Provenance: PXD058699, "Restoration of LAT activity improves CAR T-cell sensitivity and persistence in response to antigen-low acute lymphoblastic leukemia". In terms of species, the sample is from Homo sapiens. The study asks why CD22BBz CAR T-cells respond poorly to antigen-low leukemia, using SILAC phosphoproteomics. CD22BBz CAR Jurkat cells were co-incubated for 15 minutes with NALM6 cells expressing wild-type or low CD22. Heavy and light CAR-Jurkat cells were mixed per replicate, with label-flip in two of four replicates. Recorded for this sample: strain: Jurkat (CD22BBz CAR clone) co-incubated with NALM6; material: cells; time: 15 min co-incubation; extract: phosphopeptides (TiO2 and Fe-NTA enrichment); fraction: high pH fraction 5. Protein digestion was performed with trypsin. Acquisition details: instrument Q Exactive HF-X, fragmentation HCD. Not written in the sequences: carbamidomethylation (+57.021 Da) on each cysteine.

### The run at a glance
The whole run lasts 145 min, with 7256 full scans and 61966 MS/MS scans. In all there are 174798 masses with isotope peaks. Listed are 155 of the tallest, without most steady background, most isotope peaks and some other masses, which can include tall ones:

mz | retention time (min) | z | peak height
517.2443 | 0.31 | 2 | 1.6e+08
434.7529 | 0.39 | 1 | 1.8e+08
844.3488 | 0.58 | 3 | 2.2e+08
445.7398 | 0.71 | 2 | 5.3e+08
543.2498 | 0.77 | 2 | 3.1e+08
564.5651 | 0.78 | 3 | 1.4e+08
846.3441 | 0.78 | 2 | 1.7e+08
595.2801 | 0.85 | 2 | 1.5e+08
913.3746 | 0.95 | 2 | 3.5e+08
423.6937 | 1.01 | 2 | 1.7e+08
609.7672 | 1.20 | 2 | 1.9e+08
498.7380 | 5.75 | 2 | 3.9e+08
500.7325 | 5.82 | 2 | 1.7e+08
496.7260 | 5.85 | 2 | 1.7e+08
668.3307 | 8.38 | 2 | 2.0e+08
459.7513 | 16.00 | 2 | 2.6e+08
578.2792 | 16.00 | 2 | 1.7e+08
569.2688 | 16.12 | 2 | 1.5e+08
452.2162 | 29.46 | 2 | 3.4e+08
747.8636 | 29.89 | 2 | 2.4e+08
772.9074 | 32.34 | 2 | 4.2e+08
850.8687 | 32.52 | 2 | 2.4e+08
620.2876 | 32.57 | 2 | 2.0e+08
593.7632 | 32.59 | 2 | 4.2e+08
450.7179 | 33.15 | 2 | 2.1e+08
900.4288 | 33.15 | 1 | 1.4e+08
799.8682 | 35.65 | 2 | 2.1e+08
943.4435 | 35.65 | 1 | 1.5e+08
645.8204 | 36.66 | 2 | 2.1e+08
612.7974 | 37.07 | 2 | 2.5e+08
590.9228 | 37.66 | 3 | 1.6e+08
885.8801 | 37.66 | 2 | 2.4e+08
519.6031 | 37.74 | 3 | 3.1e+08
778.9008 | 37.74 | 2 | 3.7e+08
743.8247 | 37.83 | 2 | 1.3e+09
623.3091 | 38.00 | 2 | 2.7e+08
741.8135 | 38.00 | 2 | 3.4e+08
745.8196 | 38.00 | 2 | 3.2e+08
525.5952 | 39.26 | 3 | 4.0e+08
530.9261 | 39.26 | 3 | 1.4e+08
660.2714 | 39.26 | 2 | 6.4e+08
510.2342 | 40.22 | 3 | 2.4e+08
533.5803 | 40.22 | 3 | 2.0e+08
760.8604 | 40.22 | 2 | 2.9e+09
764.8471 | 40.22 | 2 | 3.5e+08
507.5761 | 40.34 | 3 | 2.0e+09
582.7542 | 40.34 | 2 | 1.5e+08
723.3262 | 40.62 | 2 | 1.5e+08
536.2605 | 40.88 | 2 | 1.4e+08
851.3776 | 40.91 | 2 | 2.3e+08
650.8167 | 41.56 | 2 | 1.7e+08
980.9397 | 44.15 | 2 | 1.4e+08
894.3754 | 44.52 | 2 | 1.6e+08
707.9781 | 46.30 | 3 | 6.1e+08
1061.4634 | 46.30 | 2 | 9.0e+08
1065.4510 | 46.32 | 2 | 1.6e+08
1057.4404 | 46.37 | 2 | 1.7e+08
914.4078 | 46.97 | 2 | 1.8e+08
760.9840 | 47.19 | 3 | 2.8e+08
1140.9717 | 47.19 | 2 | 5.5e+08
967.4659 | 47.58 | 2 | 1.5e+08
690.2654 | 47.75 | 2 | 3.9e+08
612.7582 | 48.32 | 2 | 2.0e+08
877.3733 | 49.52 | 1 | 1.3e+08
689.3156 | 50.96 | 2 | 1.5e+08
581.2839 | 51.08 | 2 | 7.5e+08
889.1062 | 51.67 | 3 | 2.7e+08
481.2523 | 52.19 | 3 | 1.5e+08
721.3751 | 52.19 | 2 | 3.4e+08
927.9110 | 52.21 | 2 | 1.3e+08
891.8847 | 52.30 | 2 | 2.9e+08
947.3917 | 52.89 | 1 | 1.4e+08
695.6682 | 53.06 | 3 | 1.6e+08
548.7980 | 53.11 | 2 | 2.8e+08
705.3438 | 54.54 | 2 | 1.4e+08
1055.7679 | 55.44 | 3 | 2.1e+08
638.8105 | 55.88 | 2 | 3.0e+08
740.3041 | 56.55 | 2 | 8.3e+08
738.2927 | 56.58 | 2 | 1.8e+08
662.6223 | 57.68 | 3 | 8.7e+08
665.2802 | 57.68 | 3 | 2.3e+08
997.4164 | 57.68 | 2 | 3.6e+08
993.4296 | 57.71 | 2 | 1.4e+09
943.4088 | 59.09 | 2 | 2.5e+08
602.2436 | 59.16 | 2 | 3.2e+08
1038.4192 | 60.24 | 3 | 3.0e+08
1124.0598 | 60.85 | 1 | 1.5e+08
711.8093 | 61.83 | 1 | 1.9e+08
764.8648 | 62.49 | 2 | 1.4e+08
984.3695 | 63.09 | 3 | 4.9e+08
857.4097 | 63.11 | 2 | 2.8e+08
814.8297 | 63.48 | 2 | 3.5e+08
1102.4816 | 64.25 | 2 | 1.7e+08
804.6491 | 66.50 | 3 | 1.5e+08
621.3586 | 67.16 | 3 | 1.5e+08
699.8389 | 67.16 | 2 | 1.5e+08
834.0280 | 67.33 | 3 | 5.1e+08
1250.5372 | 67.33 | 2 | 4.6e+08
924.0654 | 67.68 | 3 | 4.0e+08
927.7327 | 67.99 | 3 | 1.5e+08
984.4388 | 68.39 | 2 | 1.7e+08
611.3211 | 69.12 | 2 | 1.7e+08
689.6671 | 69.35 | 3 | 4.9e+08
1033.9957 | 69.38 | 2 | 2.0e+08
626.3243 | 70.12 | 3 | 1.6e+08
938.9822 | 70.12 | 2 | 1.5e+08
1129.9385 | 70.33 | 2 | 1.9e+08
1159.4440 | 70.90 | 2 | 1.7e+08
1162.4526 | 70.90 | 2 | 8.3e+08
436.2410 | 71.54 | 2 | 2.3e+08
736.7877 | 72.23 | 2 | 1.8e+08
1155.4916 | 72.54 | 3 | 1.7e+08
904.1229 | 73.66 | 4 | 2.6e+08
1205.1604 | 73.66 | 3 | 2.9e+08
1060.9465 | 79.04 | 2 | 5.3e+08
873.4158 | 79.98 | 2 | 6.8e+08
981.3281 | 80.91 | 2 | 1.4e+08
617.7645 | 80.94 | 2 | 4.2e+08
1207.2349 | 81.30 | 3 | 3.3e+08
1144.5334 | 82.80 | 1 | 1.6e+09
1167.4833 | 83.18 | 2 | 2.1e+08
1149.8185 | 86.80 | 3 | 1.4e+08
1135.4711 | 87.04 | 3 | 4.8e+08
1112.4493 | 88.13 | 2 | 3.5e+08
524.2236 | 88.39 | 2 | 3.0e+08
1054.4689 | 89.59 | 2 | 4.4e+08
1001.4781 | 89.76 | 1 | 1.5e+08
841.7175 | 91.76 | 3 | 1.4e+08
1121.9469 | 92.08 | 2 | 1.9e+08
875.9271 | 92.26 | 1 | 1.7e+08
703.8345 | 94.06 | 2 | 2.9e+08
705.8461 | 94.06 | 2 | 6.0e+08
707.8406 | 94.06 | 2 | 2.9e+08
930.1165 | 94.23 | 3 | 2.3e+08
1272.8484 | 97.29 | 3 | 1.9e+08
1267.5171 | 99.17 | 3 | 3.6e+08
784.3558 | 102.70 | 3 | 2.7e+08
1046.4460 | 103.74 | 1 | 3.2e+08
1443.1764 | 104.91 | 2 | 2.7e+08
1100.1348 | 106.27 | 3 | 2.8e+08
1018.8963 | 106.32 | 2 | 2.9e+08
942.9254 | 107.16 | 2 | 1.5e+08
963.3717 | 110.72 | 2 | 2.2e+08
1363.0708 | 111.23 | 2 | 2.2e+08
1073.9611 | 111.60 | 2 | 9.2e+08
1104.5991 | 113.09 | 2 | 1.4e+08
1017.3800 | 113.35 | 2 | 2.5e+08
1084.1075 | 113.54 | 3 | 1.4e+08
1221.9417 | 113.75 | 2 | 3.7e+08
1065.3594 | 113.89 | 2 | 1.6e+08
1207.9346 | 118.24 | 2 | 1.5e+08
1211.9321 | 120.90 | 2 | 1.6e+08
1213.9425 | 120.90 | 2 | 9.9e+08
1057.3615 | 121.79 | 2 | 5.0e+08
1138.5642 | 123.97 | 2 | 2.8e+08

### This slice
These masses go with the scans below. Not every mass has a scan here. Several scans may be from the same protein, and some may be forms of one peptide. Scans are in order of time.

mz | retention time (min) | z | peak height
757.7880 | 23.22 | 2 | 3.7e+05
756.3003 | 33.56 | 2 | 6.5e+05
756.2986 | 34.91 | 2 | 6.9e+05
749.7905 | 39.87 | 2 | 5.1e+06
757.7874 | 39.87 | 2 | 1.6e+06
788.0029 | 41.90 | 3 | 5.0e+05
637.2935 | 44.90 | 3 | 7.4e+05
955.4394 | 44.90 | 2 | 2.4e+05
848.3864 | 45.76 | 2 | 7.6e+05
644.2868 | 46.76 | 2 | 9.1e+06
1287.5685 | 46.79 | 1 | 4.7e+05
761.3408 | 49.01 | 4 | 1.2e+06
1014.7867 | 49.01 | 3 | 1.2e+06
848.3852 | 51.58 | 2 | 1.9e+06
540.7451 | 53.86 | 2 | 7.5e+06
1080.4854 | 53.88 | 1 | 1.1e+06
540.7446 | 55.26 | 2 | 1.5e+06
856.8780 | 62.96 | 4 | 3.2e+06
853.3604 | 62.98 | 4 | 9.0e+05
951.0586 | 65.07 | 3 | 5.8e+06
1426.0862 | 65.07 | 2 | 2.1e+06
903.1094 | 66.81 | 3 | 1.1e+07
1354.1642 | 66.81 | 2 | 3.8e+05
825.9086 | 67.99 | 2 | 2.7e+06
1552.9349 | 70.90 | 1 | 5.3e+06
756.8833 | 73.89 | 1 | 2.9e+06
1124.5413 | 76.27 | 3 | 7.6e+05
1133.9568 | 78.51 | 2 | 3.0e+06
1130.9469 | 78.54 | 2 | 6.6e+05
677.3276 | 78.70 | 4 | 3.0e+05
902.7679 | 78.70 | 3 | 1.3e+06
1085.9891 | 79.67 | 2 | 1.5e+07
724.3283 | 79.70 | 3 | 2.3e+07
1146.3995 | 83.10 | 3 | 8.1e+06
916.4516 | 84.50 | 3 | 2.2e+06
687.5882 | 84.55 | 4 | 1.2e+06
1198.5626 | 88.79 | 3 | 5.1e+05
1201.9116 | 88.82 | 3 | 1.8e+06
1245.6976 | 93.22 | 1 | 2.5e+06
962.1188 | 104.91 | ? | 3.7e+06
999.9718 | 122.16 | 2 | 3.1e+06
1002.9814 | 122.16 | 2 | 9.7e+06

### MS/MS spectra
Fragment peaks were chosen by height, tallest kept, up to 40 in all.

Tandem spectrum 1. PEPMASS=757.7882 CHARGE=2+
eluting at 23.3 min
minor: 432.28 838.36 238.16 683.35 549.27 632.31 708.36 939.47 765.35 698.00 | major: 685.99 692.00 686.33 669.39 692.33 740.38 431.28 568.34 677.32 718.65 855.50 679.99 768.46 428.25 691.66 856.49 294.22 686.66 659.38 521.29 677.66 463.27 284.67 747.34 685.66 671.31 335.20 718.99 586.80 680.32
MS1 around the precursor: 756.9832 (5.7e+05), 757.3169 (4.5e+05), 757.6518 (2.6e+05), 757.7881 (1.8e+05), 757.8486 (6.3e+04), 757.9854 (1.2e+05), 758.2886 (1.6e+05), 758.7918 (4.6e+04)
Matched peaks:
238.16	y2
838.36	y8
463.27	y5-H3PO4
683.35	y7-H3PO4
740.38	y8-H3PO4
Interpretation: DGM[Oxidation]DNQGGYGS[Phospho]VGR[Label:13C(6)] (confidence 90%)
Source protein: Heterogeneous nuclear ribonucleoprotein H3 (HNRNPH3, P31942)

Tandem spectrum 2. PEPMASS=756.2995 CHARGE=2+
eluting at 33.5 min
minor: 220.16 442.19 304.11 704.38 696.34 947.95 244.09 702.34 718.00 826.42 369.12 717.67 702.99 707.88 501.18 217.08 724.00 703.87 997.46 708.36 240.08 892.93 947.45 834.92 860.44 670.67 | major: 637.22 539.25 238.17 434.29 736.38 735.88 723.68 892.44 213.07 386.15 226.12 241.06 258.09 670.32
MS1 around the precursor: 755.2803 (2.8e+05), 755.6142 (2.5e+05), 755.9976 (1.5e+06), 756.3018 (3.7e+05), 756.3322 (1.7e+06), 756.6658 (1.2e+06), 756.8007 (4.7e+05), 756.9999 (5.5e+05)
Matched peaks:
637.22	y5
304.11	b3
217.08	y2-H3PO4
442.19	y4-H3PO4
539.25	y5-H3PO4
Interpretation: TSDVNETQPPQS[Phospho]E (confidence 90%)
Source protein: Myosin-10 (MYH10, P35580)

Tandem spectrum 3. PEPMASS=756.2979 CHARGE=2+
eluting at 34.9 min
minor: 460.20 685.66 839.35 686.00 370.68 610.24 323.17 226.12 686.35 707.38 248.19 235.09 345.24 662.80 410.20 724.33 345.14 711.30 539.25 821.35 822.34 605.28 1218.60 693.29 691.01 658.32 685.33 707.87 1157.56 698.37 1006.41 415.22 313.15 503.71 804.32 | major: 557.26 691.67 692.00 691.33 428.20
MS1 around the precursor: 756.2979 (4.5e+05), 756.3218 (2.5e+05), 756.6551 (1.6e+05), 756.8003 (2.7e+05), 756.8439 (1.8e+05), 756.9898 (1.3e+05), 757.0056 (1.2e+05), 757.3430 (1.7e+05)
Matched peaks:
235.09	y2
460.20	y4
557.26	y5
685.33	y6
345.14	y3-H2O
539.25	y5-H2O
313.15	internal-PQS
323.17	internal-QPP
410.20	internal-PPQS
Interpretation: TSDVNET[Phospho]QPPQSE (confidence 55%) or TS[Phospho]DVNETQPPQSE (confidence 25%) or T[Phospho]SDVNETQPPQSE (confidence 5%)
The peaks do not settle the modification site.
Source protein: Myosin-10 (MYH10, P35580)

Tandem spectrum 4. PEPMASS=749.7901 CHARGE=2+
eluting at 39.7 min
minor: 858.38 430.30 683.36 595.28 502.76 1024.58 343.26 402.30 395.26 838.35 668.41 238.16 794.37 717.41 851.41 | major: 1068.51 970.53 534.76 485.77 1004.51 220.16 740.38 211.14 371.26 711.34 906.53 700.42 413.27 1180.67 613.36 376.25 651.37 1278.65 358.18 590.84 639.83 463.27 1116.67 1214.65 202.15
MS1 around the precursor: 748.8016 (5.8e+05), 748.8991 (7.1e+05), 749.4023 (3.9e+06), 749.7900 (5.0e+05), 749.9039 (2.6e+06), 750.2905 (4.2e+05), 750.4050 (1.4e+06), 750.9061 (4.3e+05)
Matched peaks:
238.16	y2
838.35	y8
463.27	y5-H3PO4
683.36	y7-H3PO4
740.38	y8-H3PO4
Interpretation: DGMDNQGGYGS[Phospho]VGR[Label:13C(6)] (confidence 35%)
Source protein: Heterogeneous nuclear ribonucleoprotein H3 (HNRNPH3, P31942), if the peptide is right

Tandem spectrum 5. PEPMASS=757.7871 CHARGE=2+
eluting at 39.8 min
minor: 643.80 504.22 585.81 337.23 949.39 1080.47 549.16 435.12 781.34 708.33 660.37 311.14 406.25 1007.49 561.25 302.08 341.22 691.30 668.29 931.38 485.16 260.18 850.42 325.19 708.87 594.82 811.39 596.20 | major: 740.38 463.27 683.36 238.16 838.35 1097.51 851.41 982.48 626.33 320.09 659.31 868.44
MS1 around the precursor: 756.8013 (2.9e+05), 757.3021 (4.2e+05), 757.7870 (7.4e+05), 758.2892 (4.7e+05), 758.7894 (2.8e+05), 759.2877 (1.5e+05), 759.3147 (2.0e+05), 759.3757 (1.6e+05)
Matched peaks:
238.16	y2
337.23	y3
504.22	y4
561.25	y5
781.34	y7
838.35	y8
1080.47	y10
320.09	b3
435.12	b4
549.16	b5
406.25	y4-H3PO4
463.27	y5-H3PO4
626.33	y6-H3PO4
683.36	y7-H3PO4
740.38	y8-H3PO4
868.44	y9-H3PO4
949.39	y9-NH3
982.48	y10-H3PO4
1097.51	y11-H3PO4
302.08	b3-H2O
485.16	b5-CH4SO
Interpretation: DGM[Oxidation]DNQGGYGS[Phospho]VGR[Label:13C(6)] (confidence 99%)
Source protein: Heterogeneous nuclear ribonucleoprotein H3 (HNRNPH3, P31942)

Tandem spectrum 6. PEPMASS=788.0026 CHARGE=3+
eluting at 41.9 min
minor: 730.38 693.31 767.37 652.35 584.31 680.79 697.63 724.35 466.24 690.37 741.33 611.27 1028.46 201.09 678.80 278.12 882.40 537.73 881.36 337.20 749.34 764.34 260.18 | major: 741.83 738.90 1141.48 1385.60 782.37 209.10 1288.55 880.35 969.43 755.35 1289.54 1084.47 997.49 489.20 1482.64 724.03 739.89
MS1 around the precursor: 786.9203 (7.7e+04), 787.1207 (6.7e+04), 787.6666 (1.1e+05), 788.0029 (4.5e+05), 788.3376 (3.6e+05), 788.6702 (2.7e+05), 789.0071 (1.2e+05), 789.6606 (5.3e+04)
Matched peaks:
337.20	y3
466.24	y4
652.35	y6
767.37	y7
882.40	y8
969.43	y9
1084.47	y10
1141.48	y11
1288.55	y12
1385.60	y13
693.31	y13++
1482.64	y14
741.83	y14++
209.10	b2
880.35	b7
489.20	b8++
537.73	b9++
611.27	b10++
1028.46	y19-H3PO4++
278.12	b3-H3PO4
782.37	b7-H3PO4
749.34	b14-H3PO4++
755.35	precursor-H3PO4+++
201.09	internal-EA
Interpretation: AHS[Phospho]EK[Label:2H(4)]DQPPFGDSDDSVEADK[Label:2H(4)] (confidence 99%)
Source protein: Mediator of DNA damage checkpoint protein 1 (MDC1, Q14676)

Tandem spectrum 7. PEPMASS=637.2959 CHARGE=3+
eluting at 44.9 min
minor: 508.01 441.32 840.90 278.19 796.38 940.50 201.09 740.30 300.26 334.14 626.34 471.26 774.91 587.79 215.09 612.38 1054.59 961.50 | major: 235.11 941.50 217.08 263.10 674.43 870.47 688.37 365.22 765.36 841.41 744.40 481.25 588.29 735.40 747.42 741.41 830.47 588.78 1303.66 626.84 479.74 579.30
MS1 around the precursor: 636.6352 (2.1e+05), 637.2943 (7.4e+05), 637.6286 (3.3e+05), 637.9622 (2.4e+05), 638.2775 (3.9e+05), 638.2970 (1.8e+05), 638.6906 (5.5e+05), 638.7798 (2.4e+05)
Matched peaks:
612.38	y5
870.47	y7
941.50	y8
471.26	y8++
1054.59	y9
626.34	y11-H3PO4++
626.84	y11-H3PO4++ M+1
Interpretation: IAECSS[Phospho]QLAEEEEK[Label:2H(4)]AK[Label:2H(4)] (confidence 85%) or IAECS[Phospho]SQLAEEEEK[Label:2H(4)]AK[Label:2H(4)] (confidence 5%)
The peaks do not settle the modification site.
Source protein: Myosin-10 (MYH10, P35580)

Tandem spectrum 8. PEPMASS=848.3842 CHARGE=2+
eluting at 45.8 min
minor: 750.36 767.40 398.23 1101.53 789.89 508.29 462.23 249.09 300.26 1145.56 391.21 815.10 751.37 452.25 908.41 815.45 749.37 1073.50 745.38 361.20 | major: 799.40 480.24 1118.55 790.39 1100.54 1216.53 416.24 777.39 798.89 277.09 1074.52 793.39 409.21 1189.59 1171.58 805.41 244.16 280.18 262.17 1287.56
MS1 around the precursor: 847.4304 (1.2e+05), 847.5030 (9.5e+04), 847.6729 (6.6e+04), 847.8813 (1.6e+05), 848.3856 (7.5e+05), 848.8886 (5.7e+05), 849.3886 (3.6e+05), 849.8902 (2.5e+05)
Matched peaks:
280.18	y2
508.29	y4
1216.53	y10
277.09	b2
409.21	b3
480.24	b4
805.41	b7
1287.56	b11
262.17	y2-H2O
391.21	y3-H2O
793.39	y7-H3PO4
908.41	y8-H3PO4
1118.55	y10-H3PO4
416.24	b4-CH4SO
462.23	b4-H2O
249.09	a2
452.25	a4
799.40	precursor-H3PO4++
Interpretation: M[Oxidation]EK[Label:2H(4)]APIDTS[Phospho]DVEEK[Label:2H(4)] (confidence 70%) or M[Oxidation]EK[Label:2H(4)]APIDT[Phospho]SDVEEK[Label:2H(4)] (confidence 30%)
The peaks do not settle the modification site.
Source protein: Exosome complex component RRP45 (EXOSC9, Q06265)

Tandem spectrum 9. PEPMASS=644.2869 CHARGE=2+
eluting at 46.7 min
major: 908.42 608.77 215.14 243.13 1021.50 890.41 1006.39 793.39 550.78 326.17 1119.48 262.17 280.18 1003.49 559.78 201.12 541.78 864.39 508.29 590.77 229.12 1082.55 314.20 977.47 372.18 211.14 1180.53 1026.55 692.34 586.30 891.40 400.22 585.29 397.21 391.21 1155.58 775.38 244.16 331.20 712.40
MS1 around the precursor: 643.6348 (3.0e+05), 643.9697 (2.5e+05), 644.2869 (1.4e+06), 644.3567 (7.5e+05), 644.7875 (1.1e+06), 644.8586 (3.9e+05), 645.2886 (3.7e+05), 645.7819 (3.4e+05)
Matched peaks:
280.18	y2
508.29	y4
1006.39	y8
1119.48	y9
608.77	y10++
397.21	b4
262.17	y2-H2O
391.21	y3-H2O
692.34	y6-H3PO4
793.39	y7-H3PO4
908.42	y8-H3PO4
1021.50	y9-H3PO4
559.78	y10-H3PO4++
201.12	internal-ID-CO
211.14	internal-PI
229.12	internal-ID
326.17	internal-PID
Interpretation: APIDTS[Phospho]DVEEK[Label:2H(4)] (confidence 95%)
Source protein: Exosome complex component RRP45 (EXOSC9, Q06265)

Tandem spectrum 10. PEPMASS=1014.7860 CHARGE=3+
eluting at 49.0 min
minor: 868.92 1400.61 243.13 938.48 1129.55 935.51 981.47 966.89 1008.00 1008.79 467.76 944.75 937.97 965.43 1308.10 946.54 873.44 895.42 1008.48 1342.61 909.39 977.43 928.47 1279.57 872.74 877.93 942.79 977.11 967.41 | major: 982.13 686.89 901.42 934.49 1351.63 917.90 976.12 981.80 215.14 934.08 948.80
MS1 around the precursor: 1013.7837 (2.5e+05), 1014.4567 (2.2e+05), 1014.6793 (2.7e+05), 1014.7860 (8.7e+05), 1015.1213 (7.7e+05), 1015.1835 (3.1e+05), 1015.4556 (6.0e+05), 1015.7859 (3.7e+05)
Matched peaks:
686.89	y12++
873.44	y15++
937.97	y16++
1400.61	y27++
934.08	y27+++
243.13	b2
1008.00	y18-H3PO4++
1129.55	y21-H3PO4++
1308.10	y26-H3PO4++
1351.63	y27-H3PO4++
215.14	a2
982.13	precursor-H3PO4+++
1008.79	precursor-H2O+++
938.48	y16++ M+1
Interpretation: LESGGGGEGGEGT[Phospho]EEEDGAER[Label:13C(6)]EAALER[Label:13C(6)]PR[Label:13C(6)] (confidence 90%)
Source protein: Protein arginine N-methyltransferase 6 (PRMT6, Q96LA8)

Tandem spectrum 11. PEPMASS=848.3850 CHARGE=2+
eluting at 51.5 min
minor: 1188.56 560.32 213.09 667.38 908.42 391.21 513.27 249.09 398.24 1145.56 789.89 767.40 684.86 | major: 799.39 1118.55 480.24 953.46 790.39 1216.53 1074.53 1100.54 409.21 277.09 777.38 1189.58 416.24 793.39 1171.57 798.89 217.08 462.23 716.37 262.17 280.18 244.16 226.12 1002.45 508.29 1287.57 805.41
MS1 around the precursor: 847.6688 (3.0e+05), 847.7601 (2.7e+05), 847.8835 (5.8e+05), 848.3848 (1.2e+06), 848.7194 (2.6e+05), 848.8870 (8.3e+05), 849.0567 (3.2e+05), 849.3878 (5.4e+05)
Relative to scan 9, this peptide measures about 408.20 Da heavier. The peaks in common include that scan's y2 and y4. Moved by the same mass: scan 9's b4 to 805.41 (b7 here).
Matched peaks:
280.18	y2
508.29	y4
1216.53	y10
277.09	b2
409.21	b3
480.24	b4
805.41	b7
262.17	y2-H2O
391.21	y3-H2O
793.39	y7-H3PO4
1118.55	y10-H3PO4
213.09	b2-CH4SO
416.24	b4-CH4SO
462.23	b4-H2O
249.09	a2
799.39	precursor-H3PO4++
217.08	internal-DT
Interpretation: M[Oxidation]EK[Label:2H(4)]APIDTS[Phospho]DVEEK[Label:2H(4)] (confidence 75%) or M[Oxidation]EK[Label:2H(4)]APIDT[Phospho]SDVEEK[Label:2H(4)] (confidence 25%)
The peaks do not settle the modification site.
Source protein: Exosome complex component RRP45 (EXOSC9, Q06265)

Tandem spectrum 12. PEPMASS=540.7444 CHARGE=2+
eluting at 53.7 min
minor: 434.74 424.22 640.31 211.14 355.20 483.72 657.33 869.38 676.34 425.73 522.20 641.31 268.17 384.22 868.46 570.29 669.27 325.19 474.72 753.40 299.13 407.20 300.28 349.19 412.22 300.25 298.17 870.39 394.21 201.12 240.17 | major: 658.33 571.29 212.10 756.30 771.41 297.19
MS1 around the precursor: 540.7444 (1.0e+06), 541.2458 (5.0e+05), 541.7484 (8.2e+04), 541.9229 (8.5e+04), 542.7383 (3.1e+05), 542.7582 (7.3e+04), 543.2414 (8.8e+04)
Matched peaks:
268.17	y2
355.20	y3
522.20	y4
669.27	y5
756.30	y6
869.38	y7
483.72	y8++
212.10	b3
325.19	b4
412.22	b5
424.22	y4-H3PO4
571.29	y5-H3PO4
658.33	y6-H3PO4
771.41	y7-H3PO4
868.46	y8-H3PO4
434.74	y8-H3PO4++
474.72	y8-H2O++
394.21	b5-H2O
297.19	a4
384.22	a5
201.12	internal-IS
211.14	internal-PI
Interpretation: GGPISFS[Phospho]SSR[Label:13C(6)] (confidence 95%)
Source protein: Myosin-10 (MYH10, P35580)

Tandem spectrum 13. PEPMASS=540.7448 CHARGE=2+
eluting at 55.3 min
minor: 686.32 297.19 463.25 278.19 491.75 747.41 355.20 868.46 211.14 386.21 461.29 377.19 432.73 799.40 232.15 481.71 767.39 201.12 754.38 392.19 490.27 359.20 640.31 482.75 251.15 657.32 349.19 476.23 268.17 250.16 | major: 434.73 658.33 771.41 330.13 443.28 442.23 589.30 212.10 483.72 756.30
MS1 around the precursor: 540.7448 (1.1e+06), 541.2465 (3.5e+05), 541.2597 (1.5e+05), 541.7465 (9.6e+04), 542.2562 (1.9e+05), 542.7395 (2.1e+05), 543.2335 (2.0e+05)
Same precursor as scan 12, but 2 min later. A modification may sit on another residue here, which would move the fragments between the two sites. The peaks in common include that scan's b3, y2, y3, y6 and y8++.
Matched peaks:
268.17	y2
355.20	y3
442.23	y4
589.30	y5
756.30	y6
483.72	y8++
212.10	b3
250.16	y2-H2O
251.15	y2-NH3
658.33	y6-H3PO4
771.41	y7-H3PO4
386.21	y7-H3PO4++
868.46	y8-H3PO4
434.73	y8-H3PO4++
463.25	y9-H3PO4++
211.14	internal-PI
Interpretation: GGPIS[Phospho]FSSSR[Label:13C(6)] (confidence 99%)
Source protein: Myosin-10 (MYH10, P35580)

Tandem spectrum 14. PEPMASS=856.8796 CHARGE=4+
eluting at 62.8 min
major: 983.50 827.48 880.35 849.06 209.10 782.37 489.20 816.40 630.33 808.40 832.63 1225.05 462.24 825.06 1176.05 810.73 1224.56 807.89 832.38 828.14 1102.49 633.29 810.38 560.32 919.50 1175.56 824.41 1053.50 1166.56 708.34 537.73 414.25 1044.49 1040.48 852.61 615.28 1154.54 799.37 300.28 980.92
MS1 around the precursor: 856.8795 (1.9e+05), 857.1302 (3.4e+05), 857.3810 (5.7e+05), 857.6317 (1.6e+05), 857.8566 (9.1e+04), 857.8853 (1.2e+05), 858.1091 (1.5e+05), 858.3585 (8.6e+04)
Matched peaks:
560.32	y4
827.48	y7
414.25	y7++
1102.49	y20++
1224.56	y22++
849.06	y23+++
209.10	b2
880.35	b7
489.20	b8++
537.73	b9++
1053.50	y20-H3PO4++
1175.56	y22-H3PO4++
782.37	b7-H3PO4
832.38	precursor-H3PO4++++
852.61	precursor-NH3++++
832.63	precursor-H3PO4++++ M+1
Interpretation: AHS[Phospho]EK[Label:2H(4)]DQPPFGDSDDSVEADK[Label:2H(4)]SS[Phospho]PGIHLER[Label:13C(6)] (confidence 20%) or AHS[Phospho]EK[Label:2H(4)]DQPPFGDSDDS[Phospho]VEADK[Label:2H(4)]SSPGIHLER[Label:13C(6)] (confidence 15%) or AHS[Phospho]EK[Label:2H(4)]DQPPFGDS[Phospho]DDSVEADK[Label:2H(4)]SSPGIHLER[Label:13C(6)] (confidence 10%) or AHS[Phospho]EK[Label:2H(4)]DQPPFGDSDDSVEADK[Label:2H(4)]S[Phospho]SPGIHLER[Label:13C(6)] (confidence 10%)
The peaks do not settle the modification site.
Source protein: Mediator of DNA damage checkpoint protein 1 (MDC1, Q14676), if the peptide is right

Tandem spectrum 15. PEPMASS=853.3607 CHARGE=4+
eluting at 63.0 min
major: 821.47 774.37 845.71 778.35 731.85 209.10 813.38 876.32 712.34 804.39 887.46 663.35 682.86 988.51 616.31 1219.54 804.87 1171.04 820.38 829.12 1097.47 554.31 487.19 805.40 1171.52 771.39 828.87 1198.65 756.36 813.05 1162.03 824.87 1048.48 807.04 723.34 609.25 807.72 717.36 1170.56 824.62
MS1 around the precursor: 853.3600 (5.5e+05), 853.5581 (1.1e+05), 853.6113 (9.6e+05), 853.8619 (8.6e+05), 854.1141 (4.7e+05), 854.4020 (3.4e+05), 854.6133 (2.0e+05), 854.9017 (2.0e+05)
Matched peaks:
554.31	y4
821.47	y7
1097.47	y20++
1219.54	y22++
845.71	y23+++
209.10	b2
876.32	b7
487.19	b8++
609.25	b10++
1048.48	y20-H3PO4++
1170.56	y22-H3PO4++
778.35	b7-H3PO4
828.87	precursor-H3PO4++++
829.12	precursor-H3PO4++++ M+1
Interpretation: AHS[Phospho]EKDQPPFGDSDDSVEADKSS[Phospho]PGIHLER (confidence 25%) or AHS[Phospho]EKDQPPFGDSDDS[Phospho]VEADKSSPGIHLER (confidence 15%) or AHS[Phospho]EKDQPPFGDS[Phospho]DDSVEADKSSPGIHLER (confidence 10%) or AHS[Phospho]EKDQPPFGDSDDSVEADKS[Phospho]SPGIHLER (confidence 10%)
The peaks do not settle the modification site.
Source protein: Mediator of DNA damage checkpoint protein 1 (MDC1, Q14676), if the peptide is right

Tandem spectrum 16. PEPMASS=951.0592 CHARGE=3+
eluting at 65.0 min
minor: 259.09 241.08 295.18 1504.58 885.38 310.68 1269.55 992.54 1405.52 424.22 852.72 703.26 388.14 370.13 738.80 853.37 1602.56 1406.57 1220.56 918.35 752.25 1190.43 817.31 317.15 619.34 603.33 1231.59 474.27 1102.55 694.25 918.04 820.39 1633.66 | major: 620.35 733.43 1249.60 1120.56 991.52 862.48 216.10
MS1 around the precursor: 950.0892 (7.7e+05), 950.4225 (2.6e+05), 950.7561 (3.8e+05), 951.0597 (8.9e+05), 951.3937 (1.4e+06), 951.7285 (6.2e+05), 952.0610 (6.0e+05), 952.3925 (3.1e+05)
Matched peaks:
295.18	y2
424.22	y3
620.35	y5
310.68	y5++
733.43	y6
862.48	y7
991.52	y8
1120.56	y9
1249.60	y10
216.10	b2
317.15	b3
752.25	b12++
1602.56	b13
603.33	y5-NH3
1102.55	y9-H2O
1231.59	y10-H2O
1269.55	y21-H3PO4++
1405.52	b12-H3PO4
703.26	b12-H3PO4++
1504.58	b13-H3PO4
241.08	internal-EE-H2O
259.09	internal-EE
370.13	internal-EEE-H2O
388.14	internal-EEE
Interpretation: SQTT[Phospho]TER[Label:13C(6)]DS[Phospho]DTDVEEEELPVENR[Label:13C(6)] (confidence 20%) or SQTTTER[Label:13C(6)]DS[Phospho]DT[Phospho]DVEEEELPVENR[Label:13C(6)] (confidence 20%) or SQTTT[Phospho]ER[Label:13C(6)]DS[Phospho]DTDVEEEELPVENR[Label:13C(6)] (confidence 20%) or SQTT[Phospho]TER[Label:13C(6)]DSDT[Phospho]DVEEEELPVENR[Label:13C(6)] (confidence 15%)
The peaks do not settle the modification site.
Source protein: Mediator of DNA damage checkpoint protein 1 (MDC1, Q14676), if the peptide is right

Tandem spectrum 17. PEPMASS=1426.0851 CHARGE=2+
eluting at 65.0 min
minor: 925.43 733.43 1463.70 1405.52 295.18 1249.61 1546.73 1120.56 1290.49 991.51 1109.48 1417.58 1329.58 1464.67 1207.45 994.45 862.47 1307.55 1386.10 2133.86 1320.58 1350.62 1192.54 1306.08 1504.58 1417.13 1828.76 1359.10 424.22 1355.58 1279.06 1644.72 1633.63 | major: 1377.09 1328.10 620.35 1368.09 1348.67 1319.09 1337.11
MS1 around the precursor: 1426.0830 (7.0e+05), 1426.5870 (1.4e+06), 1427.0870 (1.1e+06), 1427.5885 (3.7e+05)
Matched peaks:
295.18	y2
424.22	y3
620.35	y5
733.43	y6
862.47	y7
991.51	y8
1120.56	y9
1249.61	y10
1348.67	y11
1463.70	y12
1644.72	y13
925.43	b8
1207.45	b10
1546.73	y13-H3PO4
1828.76	y15-H3PO4
994.45	b9-H3PO4
1109.48	b10-H3PO4
1290.49	b11-H3PO4
1405.52	b12-H3PO4
1504.58	b13-H3PO4
1633.63	b14-H3PO4
2133.86	b18-H3PO4
1377.09	precursor-H3PO4++
1417.58	precursor-NH3++
Interpretation: SQTTTER[Label:13C(6)]DS[Phospho]DT[Phospho]DVEEEELPVENR[Label:13C(6)] (confidence 90%)
Source protein: Mediator of DNA damage checkpoint protein 1 (MDC1, Q14676)

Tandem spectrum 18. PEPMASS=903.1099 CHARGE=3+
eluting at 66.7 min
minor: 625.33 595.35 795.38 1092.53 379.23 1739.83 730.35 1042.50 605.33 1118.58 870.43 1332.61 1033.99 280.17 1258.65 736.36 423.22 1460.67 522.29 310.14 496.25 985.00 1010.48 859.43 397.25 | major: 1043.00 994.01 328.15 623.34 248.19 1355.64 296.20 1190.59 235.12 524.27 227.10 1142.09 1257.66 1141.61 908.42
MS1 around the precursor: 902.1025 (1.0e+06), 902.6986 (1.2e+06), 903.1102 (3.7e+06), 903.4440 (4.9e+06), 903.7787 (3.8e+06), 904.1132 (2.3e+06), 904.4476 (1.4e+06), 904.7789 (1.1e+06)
Matched peaks:
248.19	y2
625.33	y5
1355.64	y12
795.38	y14++
908.42	y16++
1043.00	y19++
1092.53	y20++
1190.59	y22++
328.15	b3
524.27	b5
623.34	b6
1118.58	b11
736.36	y6-NH3
1257.66	y12-H3PO4
859.43	y16-H3PO4++
994.01	y19-H3PO4++
1033.99	y19-H2O++
1141.61	y22-H3PO4++
310.14	b3-H2O
605.33	b6-H2O
595.35	a6
227.10	internal-PE
235.12	internal-PH
296.20	internal-PVV
397.25	internal-VVPT
423.22	internal-PEPV
522.29	internal-PEPVV
Interpretation: TPEPVVPTAPEPHPTTSTDQPVT[Phospho]PK[Label:2H(4)] (confidence 90%)
Source protein: Mediator of DNA damage checkpoint protein 1 (MDC1, Q14676)

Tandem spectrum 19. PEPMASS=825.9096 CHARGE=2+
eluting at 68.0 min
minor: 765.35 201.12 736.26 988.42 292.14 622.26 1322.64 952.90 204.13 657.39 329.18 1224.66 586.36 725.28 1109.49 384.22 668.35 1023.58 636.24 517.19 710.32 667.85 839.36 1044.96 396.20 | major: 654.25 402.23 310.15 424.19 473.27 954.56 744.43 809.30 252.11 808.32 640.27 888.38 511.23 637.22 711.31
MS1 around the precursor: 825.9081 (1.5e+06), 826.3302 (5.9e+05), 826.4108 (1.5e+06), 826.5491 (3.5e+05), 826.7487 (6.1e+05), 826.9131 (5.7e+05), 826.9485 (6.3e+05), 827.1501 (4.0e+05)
Matched peaks:
204.13	y2
402.23	y4
473.27	y5
586.36	y6
657.39	y7
744.43	y8
954.56	y10
1322.64	y13
201.12	b2
329.18	b3
384.22	y4-H2O
1023.58	y11-H3PO4
1224.66	y13-H3PO4
Interpretation: TVQSNS[Phospho]PISALAPTGK (confidence 95%)
Source protein: Vesicle-associated membrane protein-associated protein B/C (VAPB, O95292)

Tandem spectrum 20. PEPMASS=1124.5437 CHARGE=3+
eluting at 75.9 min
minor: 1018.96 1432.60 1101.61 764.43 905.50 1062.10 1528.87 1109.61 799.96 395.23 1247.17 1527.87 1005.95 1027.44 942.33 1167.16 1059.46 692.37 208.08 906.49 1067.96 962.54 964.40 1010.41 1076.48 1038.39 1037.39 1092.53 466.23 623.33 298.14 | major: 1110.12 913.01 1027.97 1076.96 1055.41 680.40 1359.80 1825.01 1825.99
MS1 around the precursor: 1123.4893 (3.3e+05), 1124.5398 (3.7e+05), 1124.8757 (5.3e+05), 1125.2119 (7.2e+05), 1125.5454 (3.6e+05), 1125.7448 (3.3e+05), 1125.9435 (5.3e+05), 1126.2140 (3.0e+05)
Matched peaks:
905.50	y8
1359.80	y12
680.40	y12++
1527.87	y14
799.96	y15++
1825.01	y17
913.01	y17++
962.54	y18++
1110.12	y21++
1101.61	y21-NH3++
942.33	b9-H3PO4
1055.41	b10-H3PO4
298.14	internal-PEA
395.23	internal-PPTV
466.23	internal-PEAPA
1528.87	y14 M+1
Interpretation: GDQES[Phospho]PDACLPPTVPEAPAPPQK[Label:2H(4)]PLNSQSQK[Label:2H(4)] (confidence 90%)
Source protein: Mediator of DNA damage checkpoint protein 1 (MDC1, Q14676)

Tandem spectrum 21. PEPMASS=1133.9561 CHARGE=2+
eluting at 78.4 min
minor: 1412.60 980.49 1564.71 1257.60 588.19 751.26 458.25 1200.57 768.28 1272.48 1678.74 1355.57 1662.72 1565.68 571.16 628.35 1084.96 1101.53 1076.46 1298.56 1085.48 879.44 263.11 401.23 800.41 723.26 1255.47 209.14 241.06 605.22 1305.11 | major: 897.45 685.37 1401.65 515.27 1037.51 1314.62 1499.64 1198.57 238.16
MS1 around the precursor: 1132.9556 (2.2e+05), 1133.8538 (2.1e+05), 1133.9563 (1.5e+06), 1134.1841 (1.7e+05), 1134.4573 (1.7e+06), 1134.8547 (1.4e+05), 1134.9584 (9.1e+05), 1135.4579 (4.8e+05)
Matched peaks:
238.16	y2
401.23	y3
458.25	y4
515.27	y5
628.35	y6
685.37	y7
800.41	y8
897.45	y9
1298.56	y12
1355.57	y13
1412.60	y14
1499.64	y15
605.22	b6
768.28	b7
879.44	y9-H2O
980.49	y10-H3PO4
1037.51	y11-H3PO4
1200.57	y12-H3PO4
1257.60	y13-H3PO4
1314.62	y14-H3PO4
1401.65	y15-H3PO4
1564.71	y16-H3PO4
1678.74	y17-H3PO4
588.19	b6-NH3
751.26	b7-NH3
1272.48	b13-H3PO4
1084.96	precursor-H3PO4++
Interpretation: MGMGNNYSGGYGT[Phospho]PDGLGGYGR[Label:13C(6)] (confidence 99%)
Source protein: Heterogeneous nuclear ribonucleoprotein H3 (HNRNPH3, P31942)

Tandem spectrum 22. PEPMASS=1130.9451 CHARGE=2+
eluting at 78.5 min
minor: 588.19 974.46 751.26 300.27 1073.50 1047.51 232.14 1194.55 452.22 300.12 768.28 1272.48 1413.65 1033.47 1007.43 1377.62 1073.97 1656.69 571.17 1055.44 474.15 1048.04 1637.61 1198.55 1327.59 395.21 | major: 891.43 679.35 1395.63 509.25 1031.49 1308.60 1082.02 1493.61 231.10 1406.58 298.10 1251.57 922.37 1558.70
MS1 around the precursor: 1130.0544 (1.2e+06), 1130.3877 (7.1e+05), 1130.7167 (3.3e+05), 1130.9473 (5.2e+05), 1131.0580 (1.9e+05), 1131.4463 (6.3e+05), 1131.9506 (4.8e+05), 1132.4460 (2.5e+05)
Compared with scan 21, this peptide measures about 6.02 Da lighter. Shared peaks include that scan's b7. Moved by the same mass: that scan's y2 to 232.14, y3 to 395.21, y4 to 452.22, y5 to 509.25, y7 to 679.35.
Matched peaks:
232.14	y2
395.21	y3
452.22	y4
509.25	y5
679.35	y7
891.43	y9
1406.58	y14
1493.61	y15
1656.69	y16
768.28	b7
974.46	y10-H3PO4
1031.49	y11-H3PO4
1194.55	y12-H3PO4
1251.57	y13-H3PO4
1308.60	y14-H3PO4
1395.63	y15-H3PO4
1558.70	y16-H3PO4
474.15	b5-NH3
588.19	b6-NH3
751.26	b7-NH3
1272.48	b13-H3PO4
Interpretation: MGMGNNYSGGYGT[Phospho]PDGLGGYGR (confidence 99%)
Source protein: Heterogeneous nuclear ribonucleoprotein H3 (HNRNPH3, P31942)

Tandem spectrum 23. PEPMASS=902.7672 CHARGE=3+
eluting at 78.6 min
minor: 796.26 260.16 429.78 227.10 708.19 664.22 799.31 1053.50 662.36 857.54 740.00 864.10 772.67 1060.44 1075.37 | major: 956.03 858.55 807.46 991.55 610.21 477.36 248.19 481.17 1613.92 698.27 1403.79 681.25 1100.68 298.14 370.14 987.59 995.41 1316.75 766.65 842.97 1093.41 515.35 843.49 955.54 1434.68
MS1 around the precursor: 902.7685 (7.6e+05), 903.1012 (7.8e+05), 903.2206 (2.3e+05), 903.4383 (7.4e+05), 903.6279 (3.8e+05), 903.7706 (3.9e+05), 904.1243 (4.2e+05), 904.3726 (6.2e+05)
Matched peaks:
248.19	y2
477.36	y4
858.55	y7
429.78	y7++
987.59	y8
1100.68	y9
1316.75	y11
1403.79	y12
1613.92	y14
807.46	y14++
842.97	y15++
956.03	y17++
991.55	y18++
796.26	b7
370.14	b4-H3PO4
708.19	b6-NH3
698.27	b7-H3PO4
995.41	b10-H3PO4
1075.37	b10-H2O
227.10	internal-PE
298.14	internal-EAP
Interpretation: QDGS[Phospho]QEAPEAPLSSELEPFHPK[Label:2H(4)]PK[Label:2H(4)] (confidence 99%)
Source protein: Mediator of DNA damage checkpoint protein 1 (MDC1, Q14676)

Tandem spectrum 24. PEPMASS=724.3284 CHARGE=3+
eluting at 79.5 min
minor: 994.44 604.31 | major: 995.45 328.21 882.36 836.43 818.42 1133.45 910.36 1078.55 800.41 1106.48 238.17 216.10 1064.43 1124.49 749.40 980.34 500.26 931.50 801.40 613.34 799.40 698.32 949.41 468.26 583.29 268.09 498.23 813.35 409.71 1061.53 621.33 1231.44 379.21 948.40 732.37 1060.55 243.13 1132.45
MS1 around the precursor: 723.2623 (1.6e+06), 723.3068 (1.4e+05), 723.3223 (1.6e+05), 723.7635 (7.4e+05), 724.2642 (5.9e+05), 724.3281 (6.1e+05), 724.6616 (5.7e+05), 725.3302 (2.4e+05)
Matched peaks:
238.17	y2
468.26	y4
583.29	y5
698.32	y6
813.35	y7
980.34	y8
379.21	b3
621.33	b5
749.40	b7
836.43	b8
1078.55	b10
882.36	y8-H3PO4
995.45	y9-H3PO4
498.23	y9-H3PO4++
1124.49	y10-H3PO4
604.31	b5-NH3
732.37	b7-NH3
818.42	b8-H2O
409.71	b8-H2O++
931.50	b9-H2O
1060.55	b10-H2O
1061.53	b10-NH3
216.10	internal-GAS
243.13	internal-LE
Interpretation: QLHLEGASLELS[Phospho]DDDTESK[Label:2H(4)] (confidence 99%)
Source protein: Myosin-10 (MYH10, P35580)

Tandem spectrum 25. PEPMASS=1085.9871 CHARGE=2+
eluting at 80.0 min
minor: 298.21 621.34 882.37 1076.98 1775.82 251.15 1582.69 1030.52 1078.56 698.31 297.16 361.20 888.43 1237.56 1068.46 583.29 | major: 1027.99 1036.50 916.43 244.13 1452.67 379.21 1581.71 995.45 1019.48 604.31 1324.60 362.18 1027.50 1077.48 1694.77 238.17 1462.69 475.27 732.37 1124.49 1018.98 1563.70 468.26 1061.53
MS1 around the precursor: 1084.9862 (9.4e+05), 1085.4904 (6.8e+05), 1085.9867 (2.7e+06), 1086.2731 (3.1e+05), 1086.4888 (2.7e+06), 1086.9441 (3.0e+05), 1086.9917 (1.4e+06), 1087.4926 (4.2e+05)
The same neutral mass as scan 24, in a different charge state and at about the same time. Shared peaks include scan 24's b3, b5, b10, y2, y4, y5 and y6.
Matched peaks:
238.17	y2
468.26	y4
583.29	y5
698.31	y6
379.21	b3
621.34	b5
475.27	b9++
1078.56	b10
882.37	y8-H3PO4
995.45	y9-H3PO4
1124.49	y10-H3PO4
1237.56	y11-H3PO4
1324.60	y12-H3PO4
1452.67	y14-H3PO4
1581.71	y15-H3PO4
1694.77	y16-H3PO4
916.43	y17-H3PO4++
361.20	b3-H2O
362.18	b3-NH3
604.31	b5-NH3
732.37	b7-NH3
1061.53	b10-NH3
1076.98	precursor-H2O++
1077.48	precursor-NH3++
251.15	internal-LH
Interpretation: QLHLEGASLELS[Phospho]DDDTESK[Label:2H(4)] (confidence 99%)
Source protein: Myosin-10 (MYH10, P35580)

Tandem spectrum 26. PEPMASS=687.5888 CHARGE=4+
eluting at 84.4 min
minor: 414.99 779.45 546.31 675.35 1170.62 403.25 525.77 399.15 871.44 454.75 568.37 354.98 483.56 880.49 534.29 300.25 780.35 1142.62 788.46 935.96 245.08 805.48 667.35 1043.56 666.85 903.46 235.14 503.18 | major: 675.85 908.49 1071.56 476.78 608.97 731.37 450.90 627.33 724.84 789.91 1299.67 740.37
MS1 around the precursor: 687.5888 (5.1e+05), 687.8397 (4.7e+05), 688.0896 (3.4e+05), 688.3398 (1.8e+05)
Matched peaks:
568.37	y4
903.46	y7
525.77	y8++
724.84	y12++
483.56	y12+++
779.45	b6
908.49	b7
454.75	b7++
1071.56	b8
1170.62	b9
1299.67	b10
805.48	y7-H3PO4
403.25	y7-H3PO4++
476.78	y8-H3PO4++
534.29	y9-H3PO4++
627.33	y11-H3PO4++
675.85	y12-H3PO4++
740.37	y13-H3PO4++
780.35	y13-H2O++
789.91	y14-H3PO4++
871.44	y15-H3PO4++
935.96	y16-H3PO4++
880.49	a7
1043.56	a8
1142.62	a9
245.08	internal-ED
399.15	internal-PGED
Interpretation: LIR[Label:13C(6)]DFQEYVEPGEDFPAS[Phospho]PQR[Label:13C(6)]R[Label:13C(6)] (confidence 90%)
Source protein: Cytoplasmic dynein 1 light intermediate chain 1 (DYNC1LI1, Q9Y6G9)

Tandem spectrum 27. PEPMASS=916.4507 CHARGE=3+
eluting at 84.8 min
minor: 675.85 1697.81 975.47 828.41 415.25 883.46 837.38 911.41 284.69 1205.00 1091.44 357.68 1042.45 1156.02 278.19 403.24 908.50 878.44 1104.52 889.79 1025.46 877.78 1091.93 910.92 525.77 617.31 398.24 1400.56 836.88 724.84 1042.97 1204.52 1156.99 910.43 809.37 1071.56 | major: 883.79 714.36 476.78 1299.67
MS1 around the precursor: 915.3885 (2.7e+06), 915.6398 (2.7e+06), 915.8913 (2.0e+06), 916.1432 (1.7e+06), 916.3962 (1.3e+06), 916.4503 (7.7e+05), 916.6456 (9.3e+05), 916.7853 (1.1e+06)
Same neutral mass as scan 26, in a different charge state and at about the same time. The peaks in common include that scan's b7, b8, b10, y8++ and y12++.
Matched peaks:
284.69	y4++
525.77	y8++
724.84	y12++
908.50	b7
1071.56	b8
1299.67	b10
1697.81	b14
403.24	y7-H3PO4++
476.78	y8-H3PO4++
675.85	y12-H3PO4++
883.79	precursor-H3PO4+++
Interpretation: LIR[Label:13C(6)]DFQEYVEPGEDFPAS[Phospho]PQR[Label:13C(6)]R[Label:13C(6)] (confidence 90%)
Source protein: Cytoplasmic dynein 1 light intermediate chain 1 (DYNC1LI1, Q9Y6G9)

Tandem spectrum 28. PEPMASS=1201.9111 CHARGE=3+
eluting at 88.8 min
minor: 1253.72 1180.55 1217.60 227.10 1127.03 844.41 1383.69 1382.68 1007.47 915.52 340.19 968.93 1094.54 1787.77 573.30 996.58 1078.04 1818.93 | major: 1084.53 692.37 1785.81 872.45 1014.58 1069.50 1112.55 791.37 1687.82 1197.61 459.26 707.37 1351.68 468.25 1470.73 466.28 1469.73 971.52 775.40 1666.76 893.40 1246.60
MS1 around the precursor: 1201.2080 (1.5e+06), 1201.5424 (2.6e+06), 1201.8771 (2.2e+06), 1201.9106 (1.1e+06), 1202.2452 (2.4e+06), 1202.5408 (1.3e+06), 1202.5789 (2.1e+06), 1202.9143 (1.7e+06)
Matched peaks:
466.28	y4
692.37	y6
1069.50	y9
1785.81	y16
893.40	y16++
1127.03	y20++
1246.60	y23++
1112.55	b10
1351.68	b13
1818.93	b17
775.40	y7-H3PO4
971.52	y9-H3PO4
1180.55	y10-NH3
1687.82	y16-H3PO4
844.41	y16-H3PO4++
1078.04	y20-H3PO4++
1197.61	y23-H3PO4++
915.52	b9-H3PO4
1014.58	b10-H3PO4
1094.54	b10-H2O
1253.72	b13-H3PO4
227.10	internal-PE
340.19	internal-PEL
468.25	internal-PELQ
Interpretation: S[Phospho]SVK[Label:2H(4)]TPETVVPAAPELQPSTSTDQPVT[Phospho]PEPTSR[Label:13C(6)] (confidence 35%) or SSVK[Label:2H(4)]T[Phospho]PETVVPAAPELQPSTSTDQPVT[Phospho]PEPTSR[Label:13C(6)] (confidence 35%) or SS[Phospho]VK[Label:2H(4)]TPETVVPAAPELQPSTSTDQPVT[Phospho]PEPTSR[Label:13C(6)] (confidence 10%) or SSVK[Label:2H(4)]TPET[Phospho]VVPAAPELQPSTSTDQPVT[Phospho]PEPTSR[Label:13C(6)] (confidence 5%)
The peaks do not settle the modification site.
Source protein: Mediator of DNA damage checkpoint protein 1 (MDC1, Q14676)

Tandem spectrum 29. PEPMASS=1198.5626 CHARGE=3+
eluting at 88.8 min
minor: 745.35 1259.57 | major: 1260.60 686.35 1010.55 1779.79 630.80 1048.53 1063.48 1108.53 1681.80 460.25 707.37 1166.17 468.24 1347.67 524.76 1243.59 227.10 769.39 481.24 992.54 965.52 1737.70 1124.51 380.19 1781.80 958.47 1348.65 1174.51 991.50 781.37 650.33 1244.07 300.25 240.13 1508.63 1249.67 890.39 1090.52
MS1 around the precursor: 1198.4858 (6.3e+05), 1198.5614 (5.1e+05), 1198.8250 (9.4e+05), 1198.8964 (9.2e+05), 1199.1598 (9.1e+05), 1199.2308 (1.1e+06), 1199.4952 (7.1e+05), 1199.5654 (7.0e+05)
Matched peaks:
460.25	y4
686.35	y6
1063.48	y9
1779.79	y16
890.39	y16++
1243.59	y23++
1108.53	b10
1347.67	b13
769.39	y7-H3PO4
965.52	y9-H3PO4
1174.51	y10-NH3
1681.80	y16-H3PO4
1010.55	b10-H3PO4
1090.52	b10-H2O
1249.67	b13-H3PO4
991.50	b19-NH3++
227.10	internal-PE
240.13	internal-PAA
468.24	internal-PELQ
Interpretation: S[Phospho]SVKTPETVVPAAPELQPSTSTDQPVT[Phospho]PEPTSR (confidence 25%) or SSVKT[Phospho]PETVVPAAPELQPSTSTDQPVT[Phospho]PEPTSR (confidence 20%) or SS[Phospho]VKTPETVVPAAPELQPSTSTDQPVT[Phospho]PEPTSR (confidence 10%) or SSVKTPET[Phospho]VVPAAPELQPSTSTDQPVT[Phospho]PEPTSR (confidence 5%)
The peaks do not settle the modification site.
Source protein: Mediator of DNA damage checkpoint protein 1 (MDC1, Q14676), if the peptide is right

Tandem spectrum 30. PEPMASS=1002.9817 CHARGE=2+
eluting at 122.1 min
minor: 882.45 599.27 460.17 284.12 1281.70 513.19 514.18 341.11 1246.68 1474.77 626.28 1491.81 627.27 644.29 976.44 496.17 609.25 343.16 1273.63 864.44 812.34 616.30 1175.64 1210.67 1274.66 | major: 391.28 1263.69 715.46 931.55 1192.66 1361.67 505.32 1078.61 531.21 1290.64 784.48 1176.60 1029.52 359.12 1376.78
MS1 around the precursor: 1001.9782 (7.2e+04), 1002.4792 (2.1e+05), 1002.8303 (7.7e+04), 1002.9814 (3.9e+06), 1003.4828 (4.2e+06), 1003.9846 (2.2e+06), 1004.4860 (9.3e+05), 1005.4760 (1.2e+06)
Matched peaks:
391.28	y3
505.32	y4
715.46	y6
882.45	y7
1029.52	y8
1176.60	y9
1290.64	y10
1361.67	y11
1474.77	y12
531.21	b5
644.29	b6
976.44	b9
784.48	y7-H3PO4
864.44	y7-H2O
931.55	y8-H3PO4
1078.61	y9-H3PO4
1192.66	y10-H3PO4
1263.69	y11-H3PO4
1376.78	y12-H3PO4
1491.81	y13-H3PO4
284.12	b3-H2O
513.19	b5-H2O
514.18	b5-NH3
626.28	b6-H2O
627.27	b6-NH3
812.34	b8-NH3
616.30	a6
341.11	internal-END-H2O
343.16	internal-NDI
359.12	internal-END
460.17	internal-TEND
Interpretation: ATENDIANFFS[Phospho]PLNPIR[Label:13C(6)] (confidence 99%)
Source protein: Heterogeneous nuclear ribonucleoprotein H3 (HNRNPH3, P31942)

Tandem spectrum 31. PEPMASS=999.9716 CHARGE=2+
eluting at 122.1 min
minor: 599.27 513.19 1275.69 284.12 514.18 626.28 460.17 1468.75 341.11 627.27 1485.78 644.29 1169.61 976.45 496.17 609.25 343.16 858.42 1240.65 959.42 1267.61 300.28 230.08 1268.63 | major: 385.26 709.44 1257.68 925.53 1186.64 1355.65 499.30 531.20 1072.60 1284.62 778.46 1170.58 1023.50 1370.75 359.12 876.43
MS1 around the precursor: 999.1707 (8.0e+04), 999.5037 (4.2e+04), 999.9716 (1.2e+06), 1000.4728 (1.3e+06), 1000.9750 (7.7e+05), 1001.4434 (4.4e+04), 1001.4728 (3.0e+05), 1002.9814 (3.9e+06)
Compared with scan 30, this peptide measures about 6.02 Da lighter. Shared peaks include scan 30's b5, b6 and b9. Shifted by that mass: that scan's y3 to 385.26, y4 to 499.30, y6 to 709.44, y7 to 876.43, y8 to 1023.50.
Matched peaks:
385.26	y3
499.30	y4
709.44	y6
876.43	y7
1023.50	y8
1170.58	y9
1284.62	y10
1355.65	y11
1468.75	y12
531.20	b5
644.29	b6
976.45	b9
778.46	y7-H3PO4
858.42	y7-H2O
925.53	y8-H3PO4
1072.60	y9-H3PO4
1186.64	y10-H3PO4
1257.68	y11-H3PO4
1370.75	y12-H3PO4
1485.78	y13-H3PO4
284.12	b3-H2O
513.19	b5-H2O
514.18	b5-NH3
626.28	b6-H2O
627.27	b6-NH3
959.42	b9-NH3
230.08	internal-ND
341.11	internal-END-H2O
343.16	internal-NDI
359.12	internal-END
460.17	internal-TEND
Interpretation: ATENDIANFFS[Phospho]PLNPIR (confidence 99%)
Source protein: Heterogeneous nuclear ribonucleoprotein H3 (HNRNPH3, P31942)

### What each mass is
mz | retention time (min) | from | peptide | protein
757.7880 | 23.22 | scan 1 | DGM[Oxidation]DNQGGYGS[Phospho]VGR[Label:13C(6)] | HNRNPH3
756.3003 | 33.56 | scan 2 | TSDVNETQPPQS[Phospho]E | MYH10
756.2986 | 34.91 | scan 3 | TSDVNET[Phospho]QPPQSE (site uncertain) | MYH10
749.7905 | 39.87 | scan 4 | DGMDNQGGYGS[Phospho]VGR[Label:13C(6)] (only a guess) | HNRNPH3, if the peptide is right
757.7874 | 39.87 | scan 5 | DGM[Oxidation]DNQGGYGS[Phospho]VGR[Label:13C(6)] | HNRNPH3
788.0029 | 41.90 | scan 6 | AHS[Phospho]EK[Label:2H(4)]DQPPFGDSDDSVEADK[Label:2H(4)] | MDC1
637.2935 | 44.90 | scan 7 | IAECSS[Phospho]QLAEEEEK[Label:2H(4)]AK[Label:2H(4)] (site uncertain) | MYH10
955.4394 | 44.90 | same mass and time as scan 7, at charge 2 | IAECSS[Phospho]QLAEEEEK[Label:2H(4)]AK[Label:2H(4)] (site uncertain) | MYH10
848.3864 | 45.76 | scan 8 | M[Oxidation]EK[Label:2H(4)]APIDTS[Phospho]DVEEK[Label:2H(4)] (site uncertain) | EXOSC9
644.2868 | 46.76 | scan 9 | APIDTS[Phospho]DVEEK[Label:2H(4)] | EXOSC9
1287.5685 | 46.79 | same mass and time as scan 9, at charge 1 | APIDTS[Phospho]DVEEK[Label:2H(4)] | EXOSC9
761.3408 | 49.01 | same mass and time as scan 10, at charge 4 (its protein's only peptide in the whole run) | LESGGGGEGGEGT[Phospho]EEEDGAER[Label:13C(6)]EAALER[Label:13C(6)]PR[Label:13C(6)] | PRMT6 (rests on one peptide)
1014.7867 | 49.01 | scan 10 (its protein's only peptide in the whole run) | LESGGGGEGGEGT[Phospho]EEEDGAER[Label:13C(6)]EAALER[Label:13C(6)]PR[Label:13C(6)] | PRMT6 (rests on one peptide)
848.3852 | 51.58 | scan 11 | M[Oxidation]EK[Label:2H(4)]APIDTS[Phospho]DVEEK[Label:2H(4)] (site uncertain) | EXOSC9
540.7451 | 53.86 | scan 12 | GGPISFS[Phospho]SSR[Label:13C(6)] | MYH10
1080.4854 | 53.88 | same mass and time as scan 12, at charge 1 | GGPISFS[Phospho]SSR[Label:13C(6)] | MYH10
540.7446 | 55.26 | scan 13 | GGPIS[Phospho]FSSSR[Label:13C(6)] | MYH10
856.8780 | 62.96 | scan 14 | AHS[Phospho]EK[Label:2H(4)]DQPPFGDSDDSVEADK[Label:2H(4)]SS[Phospho]PGIHLER[Label:13C(6)] (only a guess) | MDC1, if the peptide is right
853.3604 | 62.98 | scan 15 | AHS[Phospho]EKDQPPFGDSDDSVEADKSS[Phospho]PGIHLER (only a guess) | MDC1, if the peptide is right
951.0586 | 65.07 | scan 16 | SQTT[Phospho]TER[Label:13C(6)]DS[Phospho]DTDVEEEELPVENR[Label:13C(6)] (only a guess) | MDC1, if the peptide is right
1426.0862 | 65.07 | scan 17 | SQTTTER[Label:13C(6)]DS[Phospho]DT[Phospho]DVEEEELPVENR[Label:13C(6)] | MDC1
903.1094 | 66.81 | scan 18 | TPEPVVPTAPEPHPTTSTDQPVT[Phospho]PK[Label:2H(4)] | MDC1
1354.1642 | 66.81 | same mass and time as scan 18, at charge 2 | TPEPVVPTAPEPHPTTSTDQPVT[Phospho]PK[Label:2H(4)] | MDC1
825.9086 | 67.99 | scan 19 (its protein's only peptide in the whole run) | TVQSNS[Phospho]PISALAPTGK | VAPB (rests on one peptide)
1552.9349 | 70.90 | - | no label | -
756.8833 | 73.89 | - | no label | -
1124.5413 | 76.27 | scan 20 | GDQES[Phospho]PDACLPPTVPEAPAPPQK[Label:2H(4)]PLNSQSQK[Label:2H(4)] | MDC1
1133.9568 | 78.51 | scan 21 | MGMGNNYSGGYGT[Phospho]PDGLGGYGR[Label:13C(6)] | HNRNPH3
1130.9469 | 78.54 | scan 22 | MGMGNNYSGGYGT[Phospho]PDGLGGYGR | HNRNPH3
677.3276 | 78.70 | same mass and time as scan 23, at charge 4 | QDGS[Phospho]QEAPEAPLSSELEPFHPK[Label:2H(4)]PK[Label:2H(4)] | MDC1
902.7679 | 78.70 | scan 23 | QDGS[Phospho]QEAPEAPLSSELEPFHPK[Label:2H(4)]PK[Label:2H(4)] | MDC1
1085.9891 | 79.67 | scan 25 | QLHLEGASLELS[Phospho]DDDTESK[Label:2H(4)] | MYH10
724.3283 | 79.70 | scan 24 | QLHLEGASLELS[Phospho]DDDTESK[Label:2H(4)] | MYH10
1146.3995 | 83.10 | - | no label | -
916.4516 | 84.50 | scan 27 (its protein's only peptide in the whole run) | LIR[Label:13C(6)]DFQEYVEPGEDFPAS[Phospho]PQR[Label:13C(6)]R[Label:13C(6)] | DYNC1LI1 (rests on one peptide)
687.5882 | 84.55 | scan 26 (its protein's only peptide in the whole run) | LIR[Label:13C(6)]DFQEYVEPGEDFPAS[Phospho]PQR[Label:13C(6)]R[Label:13C(6)] | DYNC1LI1 (rests on one peptide)
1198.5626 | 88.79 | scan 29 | S[Phospho]SVKTPETVVPAAPELQPSTSTDQPVT[Phospho]PEPTSR (only a guess) | MDC1, if the peptide is right
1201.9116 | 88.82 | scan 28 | S[Phospho]SVK[Label:2H(4)]TPETVVPAAPELQPSTSTDQPVT[Phospho]PEPTSR[Label:13C(6)] (site uncertain) | MDC1
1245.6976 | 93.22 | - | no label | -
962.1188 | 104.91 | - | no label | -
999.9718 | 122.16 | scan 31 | ATENDIANFFS[Phospho]PLNPIR | HNRNPH3
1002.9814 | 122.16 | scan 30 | ATENDIANFFS[Phospho]PLNPIR[Label:13C(6)] | HNRNPH3

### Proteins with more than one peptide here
- Scans 1, 5, 21, 22, 30 and 31: 3 peptides of Heterogeneous nuclear ribonucleoprotein H3 (HNRNPH3, P31942). These scans cover residues 206-222 and 288-323 of its 346 residues. Scan 4 may belong here too.
- Scans 2, 3, 7, 12, 13, 24 and 25: 4 peptides of Myosin-10 (MYH10, P35580). These scans cover residues 1008-1023, 1931-1940 and 1945-1976 of its 1976 residues.
- Scans 6, 17, 18, 20, 23 and 28: 6 peptides of Mediator of DNA damage checkpoint protein 1 (MDC1, Q14676). These scans cover residues 445-467, 483-503, 1029-1059, 1083-1106, 1522-1554 and 1608-1632 of its 2089 residues. Scans 14, 15, 16 and 29 may belong here too.
- Scans 8, 9 and 11: 2 peptides of Exosome complex component RRP45 (EXOSC9, Q06265). These scans cover residues 298-311 of its 439 residues.